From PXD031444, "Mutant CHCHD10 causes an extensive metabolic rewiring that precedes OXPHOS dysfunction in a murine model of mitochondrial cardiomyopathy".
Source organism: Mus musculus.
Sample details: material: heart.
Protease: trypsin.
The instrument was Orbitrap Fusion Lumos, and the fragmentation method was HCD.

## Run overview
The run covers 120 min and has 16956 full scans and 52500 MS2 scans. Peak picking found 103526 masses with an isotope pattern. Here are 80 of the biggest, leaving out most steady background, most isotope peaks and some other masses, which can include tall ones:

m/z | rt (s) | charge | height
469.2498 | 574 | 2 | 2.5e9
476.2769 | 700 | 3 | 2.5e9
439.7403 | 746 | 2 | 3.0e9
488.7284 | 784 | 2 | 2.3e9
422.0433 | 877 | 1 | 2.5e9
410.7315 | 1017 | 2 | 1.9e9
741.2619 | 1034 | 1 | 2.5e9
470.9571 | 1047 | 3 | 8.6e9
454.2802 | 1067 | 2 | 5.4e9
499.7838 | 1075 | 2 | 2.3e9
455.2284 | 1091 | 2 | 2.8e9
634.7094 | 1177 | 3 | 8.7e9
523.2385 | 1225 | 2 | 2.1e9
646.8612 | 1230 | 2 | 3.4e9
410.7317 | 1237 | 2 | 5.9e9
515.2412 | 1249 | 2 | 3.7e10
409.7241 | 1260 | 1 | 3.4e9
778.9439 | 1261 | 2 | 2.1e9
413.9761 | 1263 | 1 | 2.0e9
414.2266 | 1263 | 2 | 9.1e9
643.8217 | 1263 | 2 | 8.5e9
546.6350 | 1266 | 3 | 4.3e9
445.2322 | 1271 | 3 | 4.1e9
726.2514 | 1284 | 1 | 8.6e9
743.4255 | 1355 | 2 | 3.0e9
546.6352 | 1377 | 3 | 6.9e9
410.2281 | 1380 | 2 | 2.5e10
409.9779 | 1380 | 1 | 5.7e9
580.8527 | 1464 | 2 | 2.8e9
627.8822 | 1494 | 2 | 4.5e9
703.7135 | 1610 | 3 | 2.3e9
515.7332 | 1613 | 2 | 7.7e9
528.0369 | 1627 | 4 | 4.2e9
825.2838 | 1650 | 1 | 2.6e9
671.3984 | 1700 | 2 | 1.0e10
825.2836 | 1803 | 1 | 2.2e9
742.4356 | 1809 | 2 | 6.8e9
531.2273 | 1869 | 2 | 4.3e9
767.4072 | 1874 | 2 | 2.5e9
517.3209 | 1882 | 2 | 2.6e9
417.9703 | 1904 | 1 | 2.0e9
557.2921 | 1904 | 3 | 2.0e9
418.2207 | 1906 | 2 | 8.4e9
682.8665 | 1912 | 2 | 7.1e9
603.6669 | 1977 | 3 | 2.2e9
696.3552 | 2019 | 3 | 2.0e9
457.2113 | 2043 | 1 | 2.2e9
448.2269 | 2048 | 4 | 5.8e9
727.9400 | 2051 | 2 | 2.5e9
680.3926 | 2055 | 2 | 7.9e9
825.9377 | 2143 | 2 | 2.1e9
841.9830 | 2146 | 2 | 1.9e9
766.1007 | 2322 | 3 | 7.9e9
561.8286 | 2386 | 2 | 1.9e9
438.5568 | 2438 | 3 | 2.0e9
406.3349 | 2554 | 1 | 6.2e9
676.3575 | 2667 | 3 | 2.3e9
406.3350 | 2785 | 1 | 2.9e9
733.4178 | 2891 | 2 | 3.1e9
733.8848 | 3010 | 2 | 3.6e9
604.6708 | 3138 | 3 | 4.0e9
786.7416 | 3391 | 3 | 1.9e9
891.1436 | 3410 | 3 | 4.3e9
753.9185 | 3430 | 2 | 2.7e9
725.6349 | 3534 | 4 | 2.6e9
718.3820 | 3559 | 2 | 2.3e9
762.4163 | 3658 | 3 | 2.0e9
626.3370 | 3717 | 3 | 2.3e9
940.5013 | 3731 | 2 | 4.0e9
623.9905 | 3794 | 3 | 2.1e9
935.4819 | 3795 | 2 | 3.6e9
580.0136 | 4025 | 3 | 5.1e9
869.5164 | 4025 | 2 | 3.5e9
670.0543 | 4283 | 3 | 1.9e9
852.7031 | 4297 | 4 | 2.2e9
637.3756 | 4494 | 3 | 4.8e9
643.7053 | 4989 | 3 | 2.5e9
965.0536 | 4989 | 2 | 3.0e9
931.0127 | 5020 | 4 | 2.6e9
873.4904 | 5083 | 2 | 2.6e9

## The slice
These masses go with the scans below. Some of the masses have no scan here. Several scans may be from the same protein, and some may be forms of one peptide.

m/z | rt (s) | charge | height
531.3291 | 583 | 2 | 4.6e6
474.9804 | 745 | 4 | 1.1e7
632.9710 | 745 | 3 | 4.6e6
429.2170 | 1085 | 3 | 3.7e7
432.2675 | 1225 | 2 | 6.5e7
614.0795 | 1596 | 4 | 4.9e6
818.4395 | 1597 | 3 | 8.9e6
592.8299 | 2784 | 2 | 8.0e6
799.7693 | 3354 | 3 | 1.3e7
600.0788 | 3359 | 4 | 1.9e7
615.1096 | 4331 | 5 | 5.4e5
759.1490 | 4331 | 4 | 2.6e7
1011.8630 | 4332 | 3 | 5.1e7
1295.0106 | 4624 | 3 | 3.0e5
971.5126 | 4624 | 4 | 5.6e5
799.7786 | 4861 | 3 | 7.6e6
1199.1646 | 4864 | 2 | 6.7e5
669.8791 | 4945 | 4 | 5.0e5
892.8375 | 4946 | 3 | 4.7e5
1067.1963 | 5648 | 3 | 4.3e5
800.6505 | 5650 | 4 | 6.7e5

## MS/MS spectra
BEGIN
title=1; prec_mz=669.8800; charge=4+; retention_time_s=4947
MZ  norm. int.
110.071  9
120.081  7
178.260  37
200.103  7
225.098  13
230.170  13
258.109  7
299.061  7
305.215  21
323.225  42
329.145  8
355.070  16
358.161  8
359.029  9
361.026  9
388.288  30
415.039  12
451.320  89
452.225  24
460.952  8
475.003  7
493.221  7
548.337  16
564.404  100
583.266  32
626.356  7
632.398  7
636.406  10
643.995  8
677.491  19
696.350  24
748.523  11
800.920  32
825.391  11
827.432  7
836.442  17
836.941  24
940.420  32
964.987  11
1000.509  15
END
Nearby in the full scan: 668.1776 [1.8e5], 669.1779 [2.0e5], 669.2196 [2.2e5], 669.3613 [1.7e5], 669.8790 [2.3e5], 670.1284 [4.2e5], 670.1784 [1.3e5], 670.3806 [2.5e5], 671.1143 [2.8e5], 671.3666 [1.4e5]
First choice: HSNLMLEDLDK(+304.21)AQEAILK(+304.21) (high, 99%)
Peak assignments:
imm(H): 110.071
int(AQ): 200.103
b2: 225.098
int(QE): 258.109
tag ion: 305.215
int(AQE): 329.145
int(LED): 358.161
y1: 451.320
b4: 452.225
int(DK(+304.21)): 548.337
y2: 564.404
b5: 583.266
y3: 677.491
b6: 696.350
y4: 748.523
b11^2: 800.920
b7: 825.391
b12-H2O^2: 827.432
b12^2: 836.442
b12^2 isotope: 836.941
b8: 940.420
b14^2: 964.987
b15^2: 1000.509

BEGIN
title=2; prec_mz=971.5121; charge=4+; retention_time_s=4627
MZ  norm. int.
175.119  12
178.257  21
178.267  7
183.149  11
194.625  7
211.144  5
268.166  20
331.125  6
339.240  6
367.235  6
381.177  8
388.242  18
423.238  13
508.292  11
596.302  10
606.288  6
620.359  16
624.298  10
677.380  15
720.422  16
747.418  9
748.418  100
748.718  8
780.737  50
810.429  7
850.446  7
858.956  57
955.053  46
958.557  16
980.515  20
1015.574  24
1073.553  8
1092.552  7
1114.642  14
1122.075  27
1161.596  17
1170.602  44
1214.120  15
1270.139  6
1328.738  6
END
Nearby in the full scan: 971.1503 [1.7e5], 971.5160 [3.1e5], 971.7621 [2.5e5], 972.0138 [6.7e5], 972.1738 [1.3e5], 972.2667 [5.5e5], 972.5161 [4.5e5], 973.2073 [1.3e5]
First choice: (+304.21)-SLDGAPIGVVDQSPPGEGSVPGPGVISYTTIQDGRR (fairly high, 90%)
Peak assignments:
y1: 175.119
int(PI-CO): 183.149
y3^2: 194.625
int(PI): 211.144
int(PIG): 268.166
int(DQS): 331.125
int(PIGV): 367.235
int(PPGE): 381.177
y3: 388.242
y7^2: 423.238
b3: 620.359
b4: 677.380
a5: 720.422
b5: 748.418
y23^3: 780.737
y15^2: 810.429
y16-NH3^2: 850.446
y16^2: 858.956
b7: 958.557
y19^2: 980.515
b8: 1015.574
y21^2: 1073.553
y9-NH3: 1092.552
b9: 1114.642
y22^2: 1122.075
y23-H2O^2: 1161.596
y23^2: 1170.602
y24^2: 1214.120
b11: 1328.738

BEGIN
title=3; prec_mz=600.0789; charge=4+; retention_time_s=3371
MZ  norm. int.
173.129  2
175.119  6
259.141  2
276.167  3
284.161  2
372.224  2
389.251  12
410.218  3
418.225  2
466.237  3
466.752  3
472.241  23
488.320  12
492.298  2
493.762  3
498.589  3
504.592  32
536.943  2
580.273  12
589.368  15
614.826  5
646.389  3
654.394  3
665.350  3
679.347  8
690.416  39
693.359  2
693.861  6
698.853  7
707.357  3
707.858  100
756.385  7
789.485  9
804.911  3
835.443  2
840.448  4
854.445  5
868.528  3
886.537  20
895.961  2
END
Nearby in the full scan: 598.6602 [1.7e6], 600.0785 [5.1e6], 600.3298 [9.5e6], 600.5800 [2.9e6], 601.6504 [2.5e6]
First choice: (+304.21)-C(+57.02)DLHRLEEGPPVTTVLTR (high, 99%)
Peak assignments:
y1: 175.119
y2-NH3: 259.141
y2: 276.167
y3-NH3: 372.224
y3: 389.251
b7^3: 410.218
b9^3: 472.241
y4: 488.320
y9^2: 492.298
b5^2: 493.762
b10^3: 504.592
b11^3: 536.943
b2: 580.273
y5: 589.368
b7^2: 614.826
b8^2: 679.347
y6: 690.416
b3: 693.359
b9-H2O^2: 698.853
b9^2: 707.858
b10^2: 756.385
y7: 789.485
b11^2: 804.911
b12^2: 854.445
y8-H2O: 868.528
y8: 886.537
b13-H2O^2: 895.961

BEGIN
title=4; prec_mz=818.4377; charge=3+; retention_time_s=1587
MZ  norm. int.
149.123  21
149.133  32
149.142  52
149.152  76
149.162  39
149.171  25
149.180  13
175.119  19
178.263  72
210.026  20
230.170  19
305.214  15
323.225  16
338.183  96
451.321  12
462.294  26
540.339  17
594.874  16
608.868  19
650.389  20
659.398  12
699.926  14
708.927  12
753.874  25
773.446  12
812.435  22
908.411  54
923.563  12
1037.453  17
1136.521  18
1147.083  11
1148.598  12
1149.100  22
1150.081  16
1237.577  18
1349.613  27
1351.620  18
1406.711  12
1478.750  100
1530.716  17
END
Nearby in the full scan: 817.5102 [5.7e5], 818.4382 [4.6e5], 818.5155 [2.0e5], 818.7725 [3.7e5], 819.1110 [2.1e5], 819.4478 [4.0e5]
First choice: (+304.21)-K(+304.21)ADGVHTVEPTEAGDYR (high, 99%)
Peak assignments:
y1: 175.119
tag ion: 305.214
y2: 338.183
b3^2: 462.294
b5^2: 540.339
b6^2: 608.868
b7-H2O^2: 650.389
b7^2: 659.398
b8-H2O^2: 699.926
b8^2: 708.927
b9^2: 773.446
prec-H2O^3: 812.435
y8: 908.411
y9: 1037.453
y10: 1136.521
y11: 1237.577
y14: 1530.716

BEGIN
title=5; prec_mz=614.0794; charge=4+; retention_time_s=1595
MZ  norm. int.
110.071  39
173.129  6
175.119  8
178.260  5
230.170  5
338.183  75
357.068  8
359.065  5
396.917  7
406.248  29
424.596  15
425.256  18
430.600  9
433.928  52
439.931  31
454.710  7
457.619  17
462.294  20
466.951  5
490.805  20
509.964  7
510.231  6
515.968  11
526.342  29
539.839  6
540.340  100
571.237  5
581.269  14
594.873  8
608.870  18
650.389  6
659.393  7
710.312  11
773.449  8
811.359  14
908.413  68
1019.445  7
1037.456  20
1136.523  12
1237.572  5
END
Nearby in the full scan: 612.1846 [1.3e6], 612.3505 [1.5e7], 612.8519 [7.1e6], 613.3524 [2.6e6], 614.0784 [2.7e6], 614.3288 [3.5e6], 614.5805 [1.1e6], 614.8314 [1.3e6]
The same neutral mass as scan 4, in a different charge state and at about the same time. Shared peaks include scan 4's b7^2, b9^2, y1, y2, y8, y9, y10 and y11.
First choice: (+304.21)-K(+304.21)ADGVHTVEPTEAGDYR (high, 99%)
Peak assignments:
imm(H): 110.071
y1: 175.119
y2: 338.183
b6^3: 406.248
b7^3: 439.931
y8^2: 454.710
b3^2: 462.294
b4^2: 490.805
y4: 510.231
b9^3: 515.968
b5^2: 540.340
int(PTEAGD): 571.237
y5: 581.269
b6^2: 608.870
b7-H2O^2: 650.389
b7^2: 659.393
y6: 710.312
b9^2: 773.449
y7: 811.359
y8: 908.413
y9-H2O: 1019.445
y9: 1037.456
y10: 1136.523
y11: 1237.572

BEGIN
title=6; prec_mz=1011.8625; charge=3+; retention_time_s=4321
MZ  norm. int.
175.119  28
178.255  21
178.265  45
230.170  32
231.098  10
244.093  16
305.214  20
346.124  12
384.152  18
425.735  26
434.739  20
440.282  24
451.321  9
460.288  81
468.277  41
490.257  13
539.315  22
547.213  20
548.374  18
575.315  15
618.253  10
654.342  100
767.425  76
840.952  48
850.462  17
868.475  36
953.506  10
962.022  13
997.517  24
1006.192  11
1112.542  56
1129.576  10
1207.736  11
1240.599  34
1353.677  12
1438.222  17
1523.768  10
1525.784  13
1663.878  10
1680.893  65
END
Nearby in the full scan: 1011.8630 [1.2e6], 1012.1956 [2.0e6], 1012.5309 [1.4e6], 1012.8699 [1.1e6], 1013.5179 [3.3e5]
First choice: (+304.21)-YADLTEDQLPSC(+57.02)ESLK(+304.21)DTIAR (high, 99%)
Peak assignments:
y1: 175.119
int(TE): 231.098
int(DQ): 244.093
tag ion: 305.214
int(TED): 346.124
a1: 440.282
y4: 460.288
b1: 468.277
b2: 539.315
y5: 575.315
b3: 654.342
b4: 767.425
y12^2: 840.952
b5-H2O: 850.462
b5: 868.475
b6: 997.517
prec-NH3^3: 1006.192
b7: 1112.542
y8: 1207.736
b8: 1240.599
b9: 1353.677
y12-NH3: 1663.878
y12: 1680.893

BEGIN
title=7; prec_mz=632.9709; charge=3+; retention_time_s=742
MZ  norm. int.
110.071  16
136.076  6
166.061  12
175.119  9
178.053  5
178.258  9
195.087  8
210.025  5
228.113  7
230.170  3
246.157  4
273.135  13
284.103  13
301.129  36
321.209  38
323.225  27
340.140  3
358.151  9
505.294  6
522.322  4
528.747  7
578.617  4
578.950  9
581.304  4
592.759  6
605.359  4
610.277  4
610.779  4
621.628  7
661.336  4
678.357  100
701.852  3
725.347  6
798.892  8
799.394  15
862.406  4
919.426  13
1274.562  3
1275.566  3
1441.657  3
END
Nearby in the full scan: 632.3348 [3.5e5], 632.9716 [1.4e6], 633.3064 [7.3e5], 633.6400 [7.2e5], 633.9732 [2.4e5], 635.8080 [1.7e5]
First choice: (+304.21)-YHGHSMSDPGVSYR (low, 60%)
Peak assignments:
imm(H): 110.071
imm(Y): 136.076
y1: 175.119
y5: 581.304
b8^2: 610.277
b8^2 isotope: 610.779
y6-NH3: 661.336
y6: 678.357
y8-H2O: 862.406
y12-H2O: 1274.562
y12-NH3: 1275.566

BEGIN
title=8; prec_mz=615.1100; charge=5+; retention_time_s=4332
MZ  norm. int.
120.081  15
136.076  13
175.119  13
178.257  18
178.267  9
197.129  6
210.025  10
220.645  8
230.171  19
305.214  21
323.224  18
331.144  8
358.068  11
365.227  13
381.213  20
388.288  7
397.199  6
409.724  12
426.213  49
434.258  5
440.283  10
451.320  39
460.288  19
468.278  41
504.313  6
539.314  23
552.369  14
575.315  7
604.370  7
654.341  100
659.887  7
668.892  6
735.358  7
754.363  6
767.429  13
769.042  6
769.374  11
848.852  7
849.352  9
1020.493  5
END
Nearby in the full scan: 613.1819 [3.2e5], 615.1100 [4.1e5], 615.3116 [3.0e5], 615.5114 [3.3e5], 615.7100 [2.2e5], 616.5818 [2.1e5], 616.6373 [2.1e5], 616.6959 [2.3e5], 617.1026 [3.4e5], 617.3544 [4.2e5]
Against scan 6, this peptide measures about 37.95 Da heavier. Shared peaks include that scan's b1, b2, b3, b4, y1, y4 and y5.
First choice: (+304.21)-YADLTEDQLPSC(+57.02)ESLK(+304.21)DTIAR plus a calcium ion in place of two protons (+37.947 Da), site not determined (fairly high, 90%)
Peak assignments:
imm(Y): 136.076
y1: 175.119
tag ion: 305.214
a1: 440.283
y4: 460.288
b1: 468.278
y6^2: 504.313
b2: 539.314
y5: 575.315
y8^2: 604.370
b3: 654.341
y16^3: 735.358
b4: 767.429
y17^3: 769.042
y17^3 isotope: 769.374

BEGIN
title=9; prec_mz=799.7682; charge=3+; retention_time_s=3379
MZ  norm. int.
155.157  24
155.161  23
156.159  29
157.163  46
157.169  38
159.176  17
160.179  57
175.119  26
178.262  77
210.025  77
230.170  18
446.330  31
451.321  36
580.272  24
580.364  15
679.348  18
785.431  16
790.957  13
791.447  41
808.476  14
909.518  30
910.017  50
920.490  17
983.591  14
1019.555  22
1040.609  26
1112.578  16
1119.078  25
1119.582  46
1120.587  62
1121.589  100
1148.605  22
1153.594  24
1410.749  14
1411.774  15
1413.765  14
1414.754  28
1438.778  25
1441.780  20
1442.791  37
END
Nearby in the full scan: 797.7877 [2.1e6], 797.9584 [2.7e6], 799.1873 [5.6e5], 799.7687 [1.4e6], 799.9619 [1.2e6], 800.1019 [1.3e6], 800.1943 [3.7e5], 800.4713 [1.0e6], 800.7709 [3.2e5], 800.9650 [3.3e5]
The same neutral mass as scan 3, at another charge and at about the same time. The peaks in common include that scan's b2, b8^2 and y1.
First choice: (+304.21)-C(+57.02)DLHRLEEGPPVTTVLTR (fairly high, 90%)
Peak assignments:
y1: 175.119
b2: 580.272
b8^2: 679.348
y16^2: 909.518
y16^2 isotope: 910.017
y9: 983.591
y10: 1040.609
y13: 1411.774

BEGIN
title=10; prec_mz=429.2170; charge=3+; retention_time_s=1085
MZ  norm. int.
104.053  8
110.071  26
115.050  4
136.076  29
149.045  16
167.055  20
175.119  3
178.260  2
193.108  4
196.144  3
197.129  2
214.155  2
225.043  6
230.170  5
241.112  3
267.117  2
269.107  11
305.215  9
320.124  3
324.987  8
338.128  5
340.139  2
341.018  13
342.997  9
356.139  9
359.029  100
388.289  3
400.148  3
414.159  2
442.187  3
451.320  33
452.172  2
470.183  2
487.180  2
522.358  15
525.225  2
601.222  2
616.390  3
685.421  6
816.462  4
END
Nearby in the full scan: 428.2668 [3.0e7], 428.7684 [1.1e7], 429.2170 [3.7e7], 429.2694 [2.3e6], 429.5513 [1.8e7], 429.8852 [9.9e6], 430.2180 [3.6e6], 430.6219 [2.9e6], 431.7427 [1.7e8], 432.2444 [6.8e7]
First choice: GGSMHMYAK(+304.21) (high, 99%)
Peak assignments:
imm(M): 104.053
imm(H): 110.071
b2: 115.050
imm(Y): 136.076
tag ion: 305.215
int(SMH-H2O): 338.128
int(SMH): 356.139
int(MHM): 400.148
a5: 442.187
y1: 451.320
b5-H2O: 452.172
b5: 470.183
int(SMHM): 487.180
y2: 522.358
b6: 601.222
y3: 685.421
y4: 816.462

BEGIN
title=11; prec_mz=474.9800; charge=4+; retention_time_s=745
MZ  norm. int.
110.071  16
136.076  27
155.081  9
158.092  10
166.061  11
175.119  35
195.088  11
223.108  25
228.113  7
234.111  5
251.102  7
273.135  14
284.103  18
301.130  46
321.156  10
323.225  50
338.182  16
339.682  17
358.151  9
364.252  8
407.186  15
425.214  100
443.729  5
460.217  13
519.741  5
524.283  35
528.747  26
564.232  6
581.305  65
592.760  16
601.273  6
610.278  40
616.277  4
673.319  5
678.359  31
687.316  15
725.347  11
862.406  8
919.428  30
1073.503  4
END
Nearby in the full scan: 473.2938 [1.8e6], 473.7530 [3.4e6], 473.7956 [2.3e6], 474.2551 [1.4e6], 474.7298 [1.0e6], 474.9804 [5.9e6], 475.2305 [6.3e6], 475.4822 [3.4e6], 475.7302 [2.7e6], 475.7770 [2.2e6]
First choice: (+304.21)-YHGHSMSDPGVSYR (high, 99%)
Peak assignments:
imm(H): 110.071
imm(Y): 136.076
int(PG): 155.081
y1-NH3: 158.092
y1: 175.119
int(HG): 195.088
int(SY-CO): 223.108
int(SY): 251.102
y2-NH3: 321.156
y2: 338.182
y6^2: 339.682
b8^3: 407.186
y3: 425.214
b5^2: 443.729
y4: 524.283
y5: 581.305
b8-H2O^2: 601.273
b8^2: 610.278
y6: 678.359
b10^2: 687.316
y8-H2O: 862.406

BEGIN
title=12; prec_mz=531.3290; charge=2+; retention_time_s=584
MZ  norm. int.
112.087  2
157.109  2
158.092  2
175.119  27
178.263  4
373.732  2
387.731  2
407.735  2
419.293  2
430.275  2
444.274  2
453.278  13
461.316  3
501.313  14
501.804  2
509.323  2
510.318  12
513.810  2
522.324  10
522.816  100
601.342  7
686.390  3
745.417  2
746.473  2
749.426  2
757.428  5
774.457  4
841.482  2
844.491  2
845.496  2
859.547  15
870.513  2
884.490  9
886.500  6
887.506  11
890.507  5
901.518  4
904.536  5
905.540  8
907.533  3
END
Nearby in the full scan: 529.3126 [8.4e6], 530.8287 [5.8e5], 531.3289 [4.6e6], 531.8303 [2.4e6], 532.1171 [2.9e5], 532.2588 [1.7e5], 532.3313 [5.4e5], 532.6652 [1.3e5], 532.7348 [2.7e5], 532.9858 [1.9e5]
First choice: unknown

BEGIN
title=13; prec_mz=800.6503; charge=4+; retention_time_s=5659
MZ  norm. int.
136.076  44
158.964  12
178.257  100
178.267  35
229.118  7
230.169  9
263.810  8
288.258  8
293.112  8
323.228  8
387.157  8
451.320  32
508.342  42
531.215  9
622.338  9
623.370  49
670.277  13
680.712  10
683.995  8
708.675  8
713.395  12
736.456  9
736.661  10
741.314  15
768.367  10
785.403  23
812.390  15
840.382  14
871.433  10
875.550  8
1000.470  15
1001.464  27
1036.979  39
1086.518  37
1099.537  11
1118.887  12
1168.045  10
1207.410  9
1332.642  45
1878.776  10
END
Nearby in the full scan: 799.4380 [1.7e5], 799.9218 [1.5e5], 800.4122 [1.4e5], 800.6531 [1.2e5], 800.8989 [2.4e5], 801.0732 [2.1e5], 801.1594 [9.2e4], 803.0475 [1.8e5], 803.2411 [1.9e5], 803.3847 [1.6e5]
First choice: (+304.21)-GFGFVEFEDPRDADDAVYELDGK(+304.21) (fairly high, 90%)
Peak assignments:
imm(Y): 136.076
int(VE): 229.118
int(YE): 293.112
y1: 451.320
y2: 508.342
y3: 623.370
int(PRDADD): 670.277
b4: 713.395
y4: 736.456
b15^2: 1001.464
b16^2: 1036.979
b17^2: 1086.518
b18^2: 1168.045
b9: 1332.642

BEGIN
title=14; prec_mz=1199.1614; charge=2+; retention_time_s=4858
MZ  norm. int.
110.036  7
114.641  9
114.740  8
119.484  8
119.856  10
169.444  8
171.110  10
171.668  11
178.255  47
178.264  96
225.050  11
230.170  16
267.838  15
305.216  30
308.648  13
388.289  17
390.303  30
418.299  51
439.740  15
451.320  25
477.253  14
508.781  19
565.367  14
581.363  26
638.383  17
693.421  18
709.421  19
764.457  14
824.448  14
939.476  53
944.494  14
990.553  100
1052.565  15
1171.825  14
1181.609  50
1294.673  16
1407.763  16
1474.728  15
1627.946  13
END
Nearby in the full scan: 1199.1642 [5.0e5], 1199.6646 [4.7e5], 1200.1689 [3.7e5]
First choice: (+304.21)-IYGADDIELLPEAQNK(+304.21) (high, 99%)
Peak assignments:
tag ion: 305.216
a1: 390.303
b1: 418.299
y1: 451.320
y2: 565.367
b2: 581.363
b3: 638.383
y3: 693.421
b4: 709.421
y4: 764.457
b5: 824.448
b6: 939.476
y6: 990.553
b7: 1052.565
b8: 1181.609
b9: 1294.673
b10: 1407.763

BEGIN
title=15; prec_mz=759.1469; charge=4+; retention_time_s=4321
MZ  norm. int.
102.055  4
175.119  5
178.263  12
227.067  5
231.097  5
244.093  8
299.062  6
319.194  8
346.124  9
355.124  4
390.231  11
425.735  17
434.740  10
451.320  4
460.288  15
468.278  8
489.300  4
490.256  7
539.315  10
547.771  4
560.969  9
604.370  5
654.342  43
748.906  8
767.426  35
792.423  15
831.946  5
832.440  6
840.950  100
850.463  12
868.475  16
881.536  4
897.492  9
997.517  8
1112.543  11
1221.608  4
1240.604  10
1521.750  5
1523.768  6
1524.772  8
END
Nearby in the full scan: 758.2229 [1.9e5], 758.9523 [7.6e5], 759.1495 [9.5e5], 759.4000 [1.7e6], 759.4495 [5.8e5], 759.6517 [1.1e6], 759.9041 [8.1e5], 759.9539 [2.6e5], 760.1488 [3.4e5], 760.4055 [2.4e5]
The same neutral mass as scan 6, in a different charge state and at about the same time. Shared peaks include that scan's b4, b5, b6, b7, b8, y1, y4 and y12^2.
First choice: (+304.21)-YADLTEDQLPSC(+57.02)ESLK(+304.21)DTIAR (high, 99%)
Peak assignments:
imm(E): 102.055
y1: 175.119
int(TE): 231.097
int(DQ): 244.093
int(TED): 346.124
y4: 460.288
b1: 468.278
b2: 539.315
y12^3: 560.969
y8^2: 604.370
b3: 654.342
y10^2: 748.906
b4: 767.426
y11^2: 792.423
y12-H2O^2: 831.946
y12-H2O^2 isotope: 832.440
y12^2: 840.950
b5-H2O: 850.463
b5: 868.475
y13^2: 897.492
b6: 997.517
b7: 1112.543
b8: 1240.604

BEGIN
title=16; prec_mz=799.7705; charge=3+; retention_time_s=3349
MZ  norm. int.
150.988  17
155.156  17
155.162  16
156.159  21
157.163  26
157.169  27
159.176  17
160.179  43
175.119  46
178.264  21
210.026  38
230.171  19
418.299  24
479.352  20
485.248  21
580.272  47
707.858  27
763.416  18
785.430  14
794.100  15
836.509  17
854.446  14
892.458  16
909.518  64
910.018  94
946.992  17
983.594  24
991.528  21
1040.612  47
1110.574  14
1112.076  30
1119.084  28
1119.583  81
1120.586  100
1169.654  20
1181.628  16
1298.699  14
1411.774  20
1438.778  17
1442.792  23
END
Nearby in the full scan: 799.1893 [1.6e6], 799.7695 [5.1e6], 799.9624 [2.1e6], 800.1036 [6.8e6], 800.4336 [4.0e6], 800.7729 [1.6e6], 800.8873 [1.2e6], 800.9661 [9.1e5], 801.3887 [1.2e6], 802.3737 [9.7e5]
Same neutral mass as scan 3, at another charge and at about the same time. Recurring here: that scan's b2, b9^2, b12^2 and y1.
First choice: (+304.21)-C(+57.02)DLHRLEEGPPVTTVLTR (fairly high, 90%)
Peak assignments:
y1: 175.119
b5-NH3^2: 485.248
b2: 580.272
b9^2: 707.858
prec-NH3^3: 794.100
b12^2: 854.446
y16^2: 909.518
y16^2 isotope: 910.018
y9: 983.594
y10: 1040.612
y11: 1169.654
y12: 1298.699
y13: 1411.774

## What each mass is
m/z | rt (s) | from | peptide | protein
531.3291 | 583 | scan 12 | unknown | -
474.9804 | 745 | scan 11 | (+304.21)-YHGHSMSDPGVSYR | Pdha1
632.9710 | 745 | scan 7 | (+304.21)-YHGHSMSDPGVSYR (uncertain) | Pdha1, if the peptide is right
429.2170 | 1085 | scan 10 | GGSMHMYAK(+304.21) | Pdha1
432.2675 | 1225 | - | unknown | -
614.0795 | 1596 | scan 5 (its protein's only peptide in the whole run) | (+304.21)-K(+304.21)ADGVHTVEPTEAGDYR | Tmed1 (rests on one peptide)
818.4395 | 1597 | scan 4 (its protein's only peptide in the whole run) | (+304.21)-K(+304.21)ADGVHTVEPTEAGDYR | Tmed1 (rests on one peptide)
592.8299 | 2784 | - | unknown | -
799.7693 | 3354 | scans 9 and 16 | (+304.21)-C(+57.02)DLHRLEEGPPVTTVLTR | Pdha1
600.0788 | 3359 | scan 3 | (+304.21)-C(+57.02)DLHRLEEGPPVTTVLTR | Pdha1
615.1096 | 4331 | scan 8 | (+304.21)-YADLTEDQLPSC(+57.02)ESLK(+304.21)DTIAR + a calcium ion in place of two protons (+37.947 Da) (site open) | Pgam1
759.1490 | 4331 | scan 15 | (+304.21)-YADLTEDQLPSC(+57.02)ESLK(+304.21)DTIAR | Pgam1
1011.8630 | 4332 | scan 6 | (+304.21)-YADLTEDQLPSC(+57.02)ESLK(+304.21)DTIAR | Pgam1
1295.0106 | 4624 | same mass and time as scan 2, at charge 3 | (+304.21)-SLDGAPIGVVDQSPPGEGSVPGPGVISYTTIQDGRR | Epb41l2
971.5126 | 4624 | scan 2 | (+304.21)-SLDGAPIGVVDQSPPGEGSVPGPGVISYTTIQDGRR | Epb41l2
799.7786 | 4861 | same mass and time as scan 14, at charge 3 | (+304.21)-IYGADDIELLPEAQNK(+304.21) | Mthfd1
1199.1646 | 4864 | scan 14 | (+304.21)-IYGADDIELLPEAQNK(+304.21) | Mthfd1
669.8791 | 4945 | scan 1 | HSNLMLEDLDK(+304.21)AQEAILK(+304.21) | Epb41l2
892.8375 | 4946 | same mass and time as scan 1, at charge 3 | HSNLMLEDLDK(+304.21)AQEAILK(+304.21) | Epb41l2
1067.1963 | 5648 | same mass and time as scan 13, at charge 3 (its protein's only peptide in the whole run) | (+304.21)-GFGFVEFEDPRDADDAVYELDGK(+304.21) | Srsf5 (rests on one peptide)
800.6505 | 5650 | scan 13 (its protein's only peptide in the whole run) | (+304.21)-GFGFVEFEDPRDADDAVYELDGK(+304.21) | Srsf5 (rests on one peptide)

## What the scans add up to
- Scans 1 and 2: 2 peptides of Band 4.1-like protein 2 (Epb41l2, O70318). These scans cover residues 543-578 and 609-626 of its 988 residues.
- Scans 3, 9, 10, 11 and 16: 3 peptides of Pyruvate dehydrogenase E1 component subunit alpha, somatic form, mitochondrial (Pdha1, P35486). These scans cover residues 41-58, 150-158 and 289-302 of its 390 residues. Scan 7 may belong here too.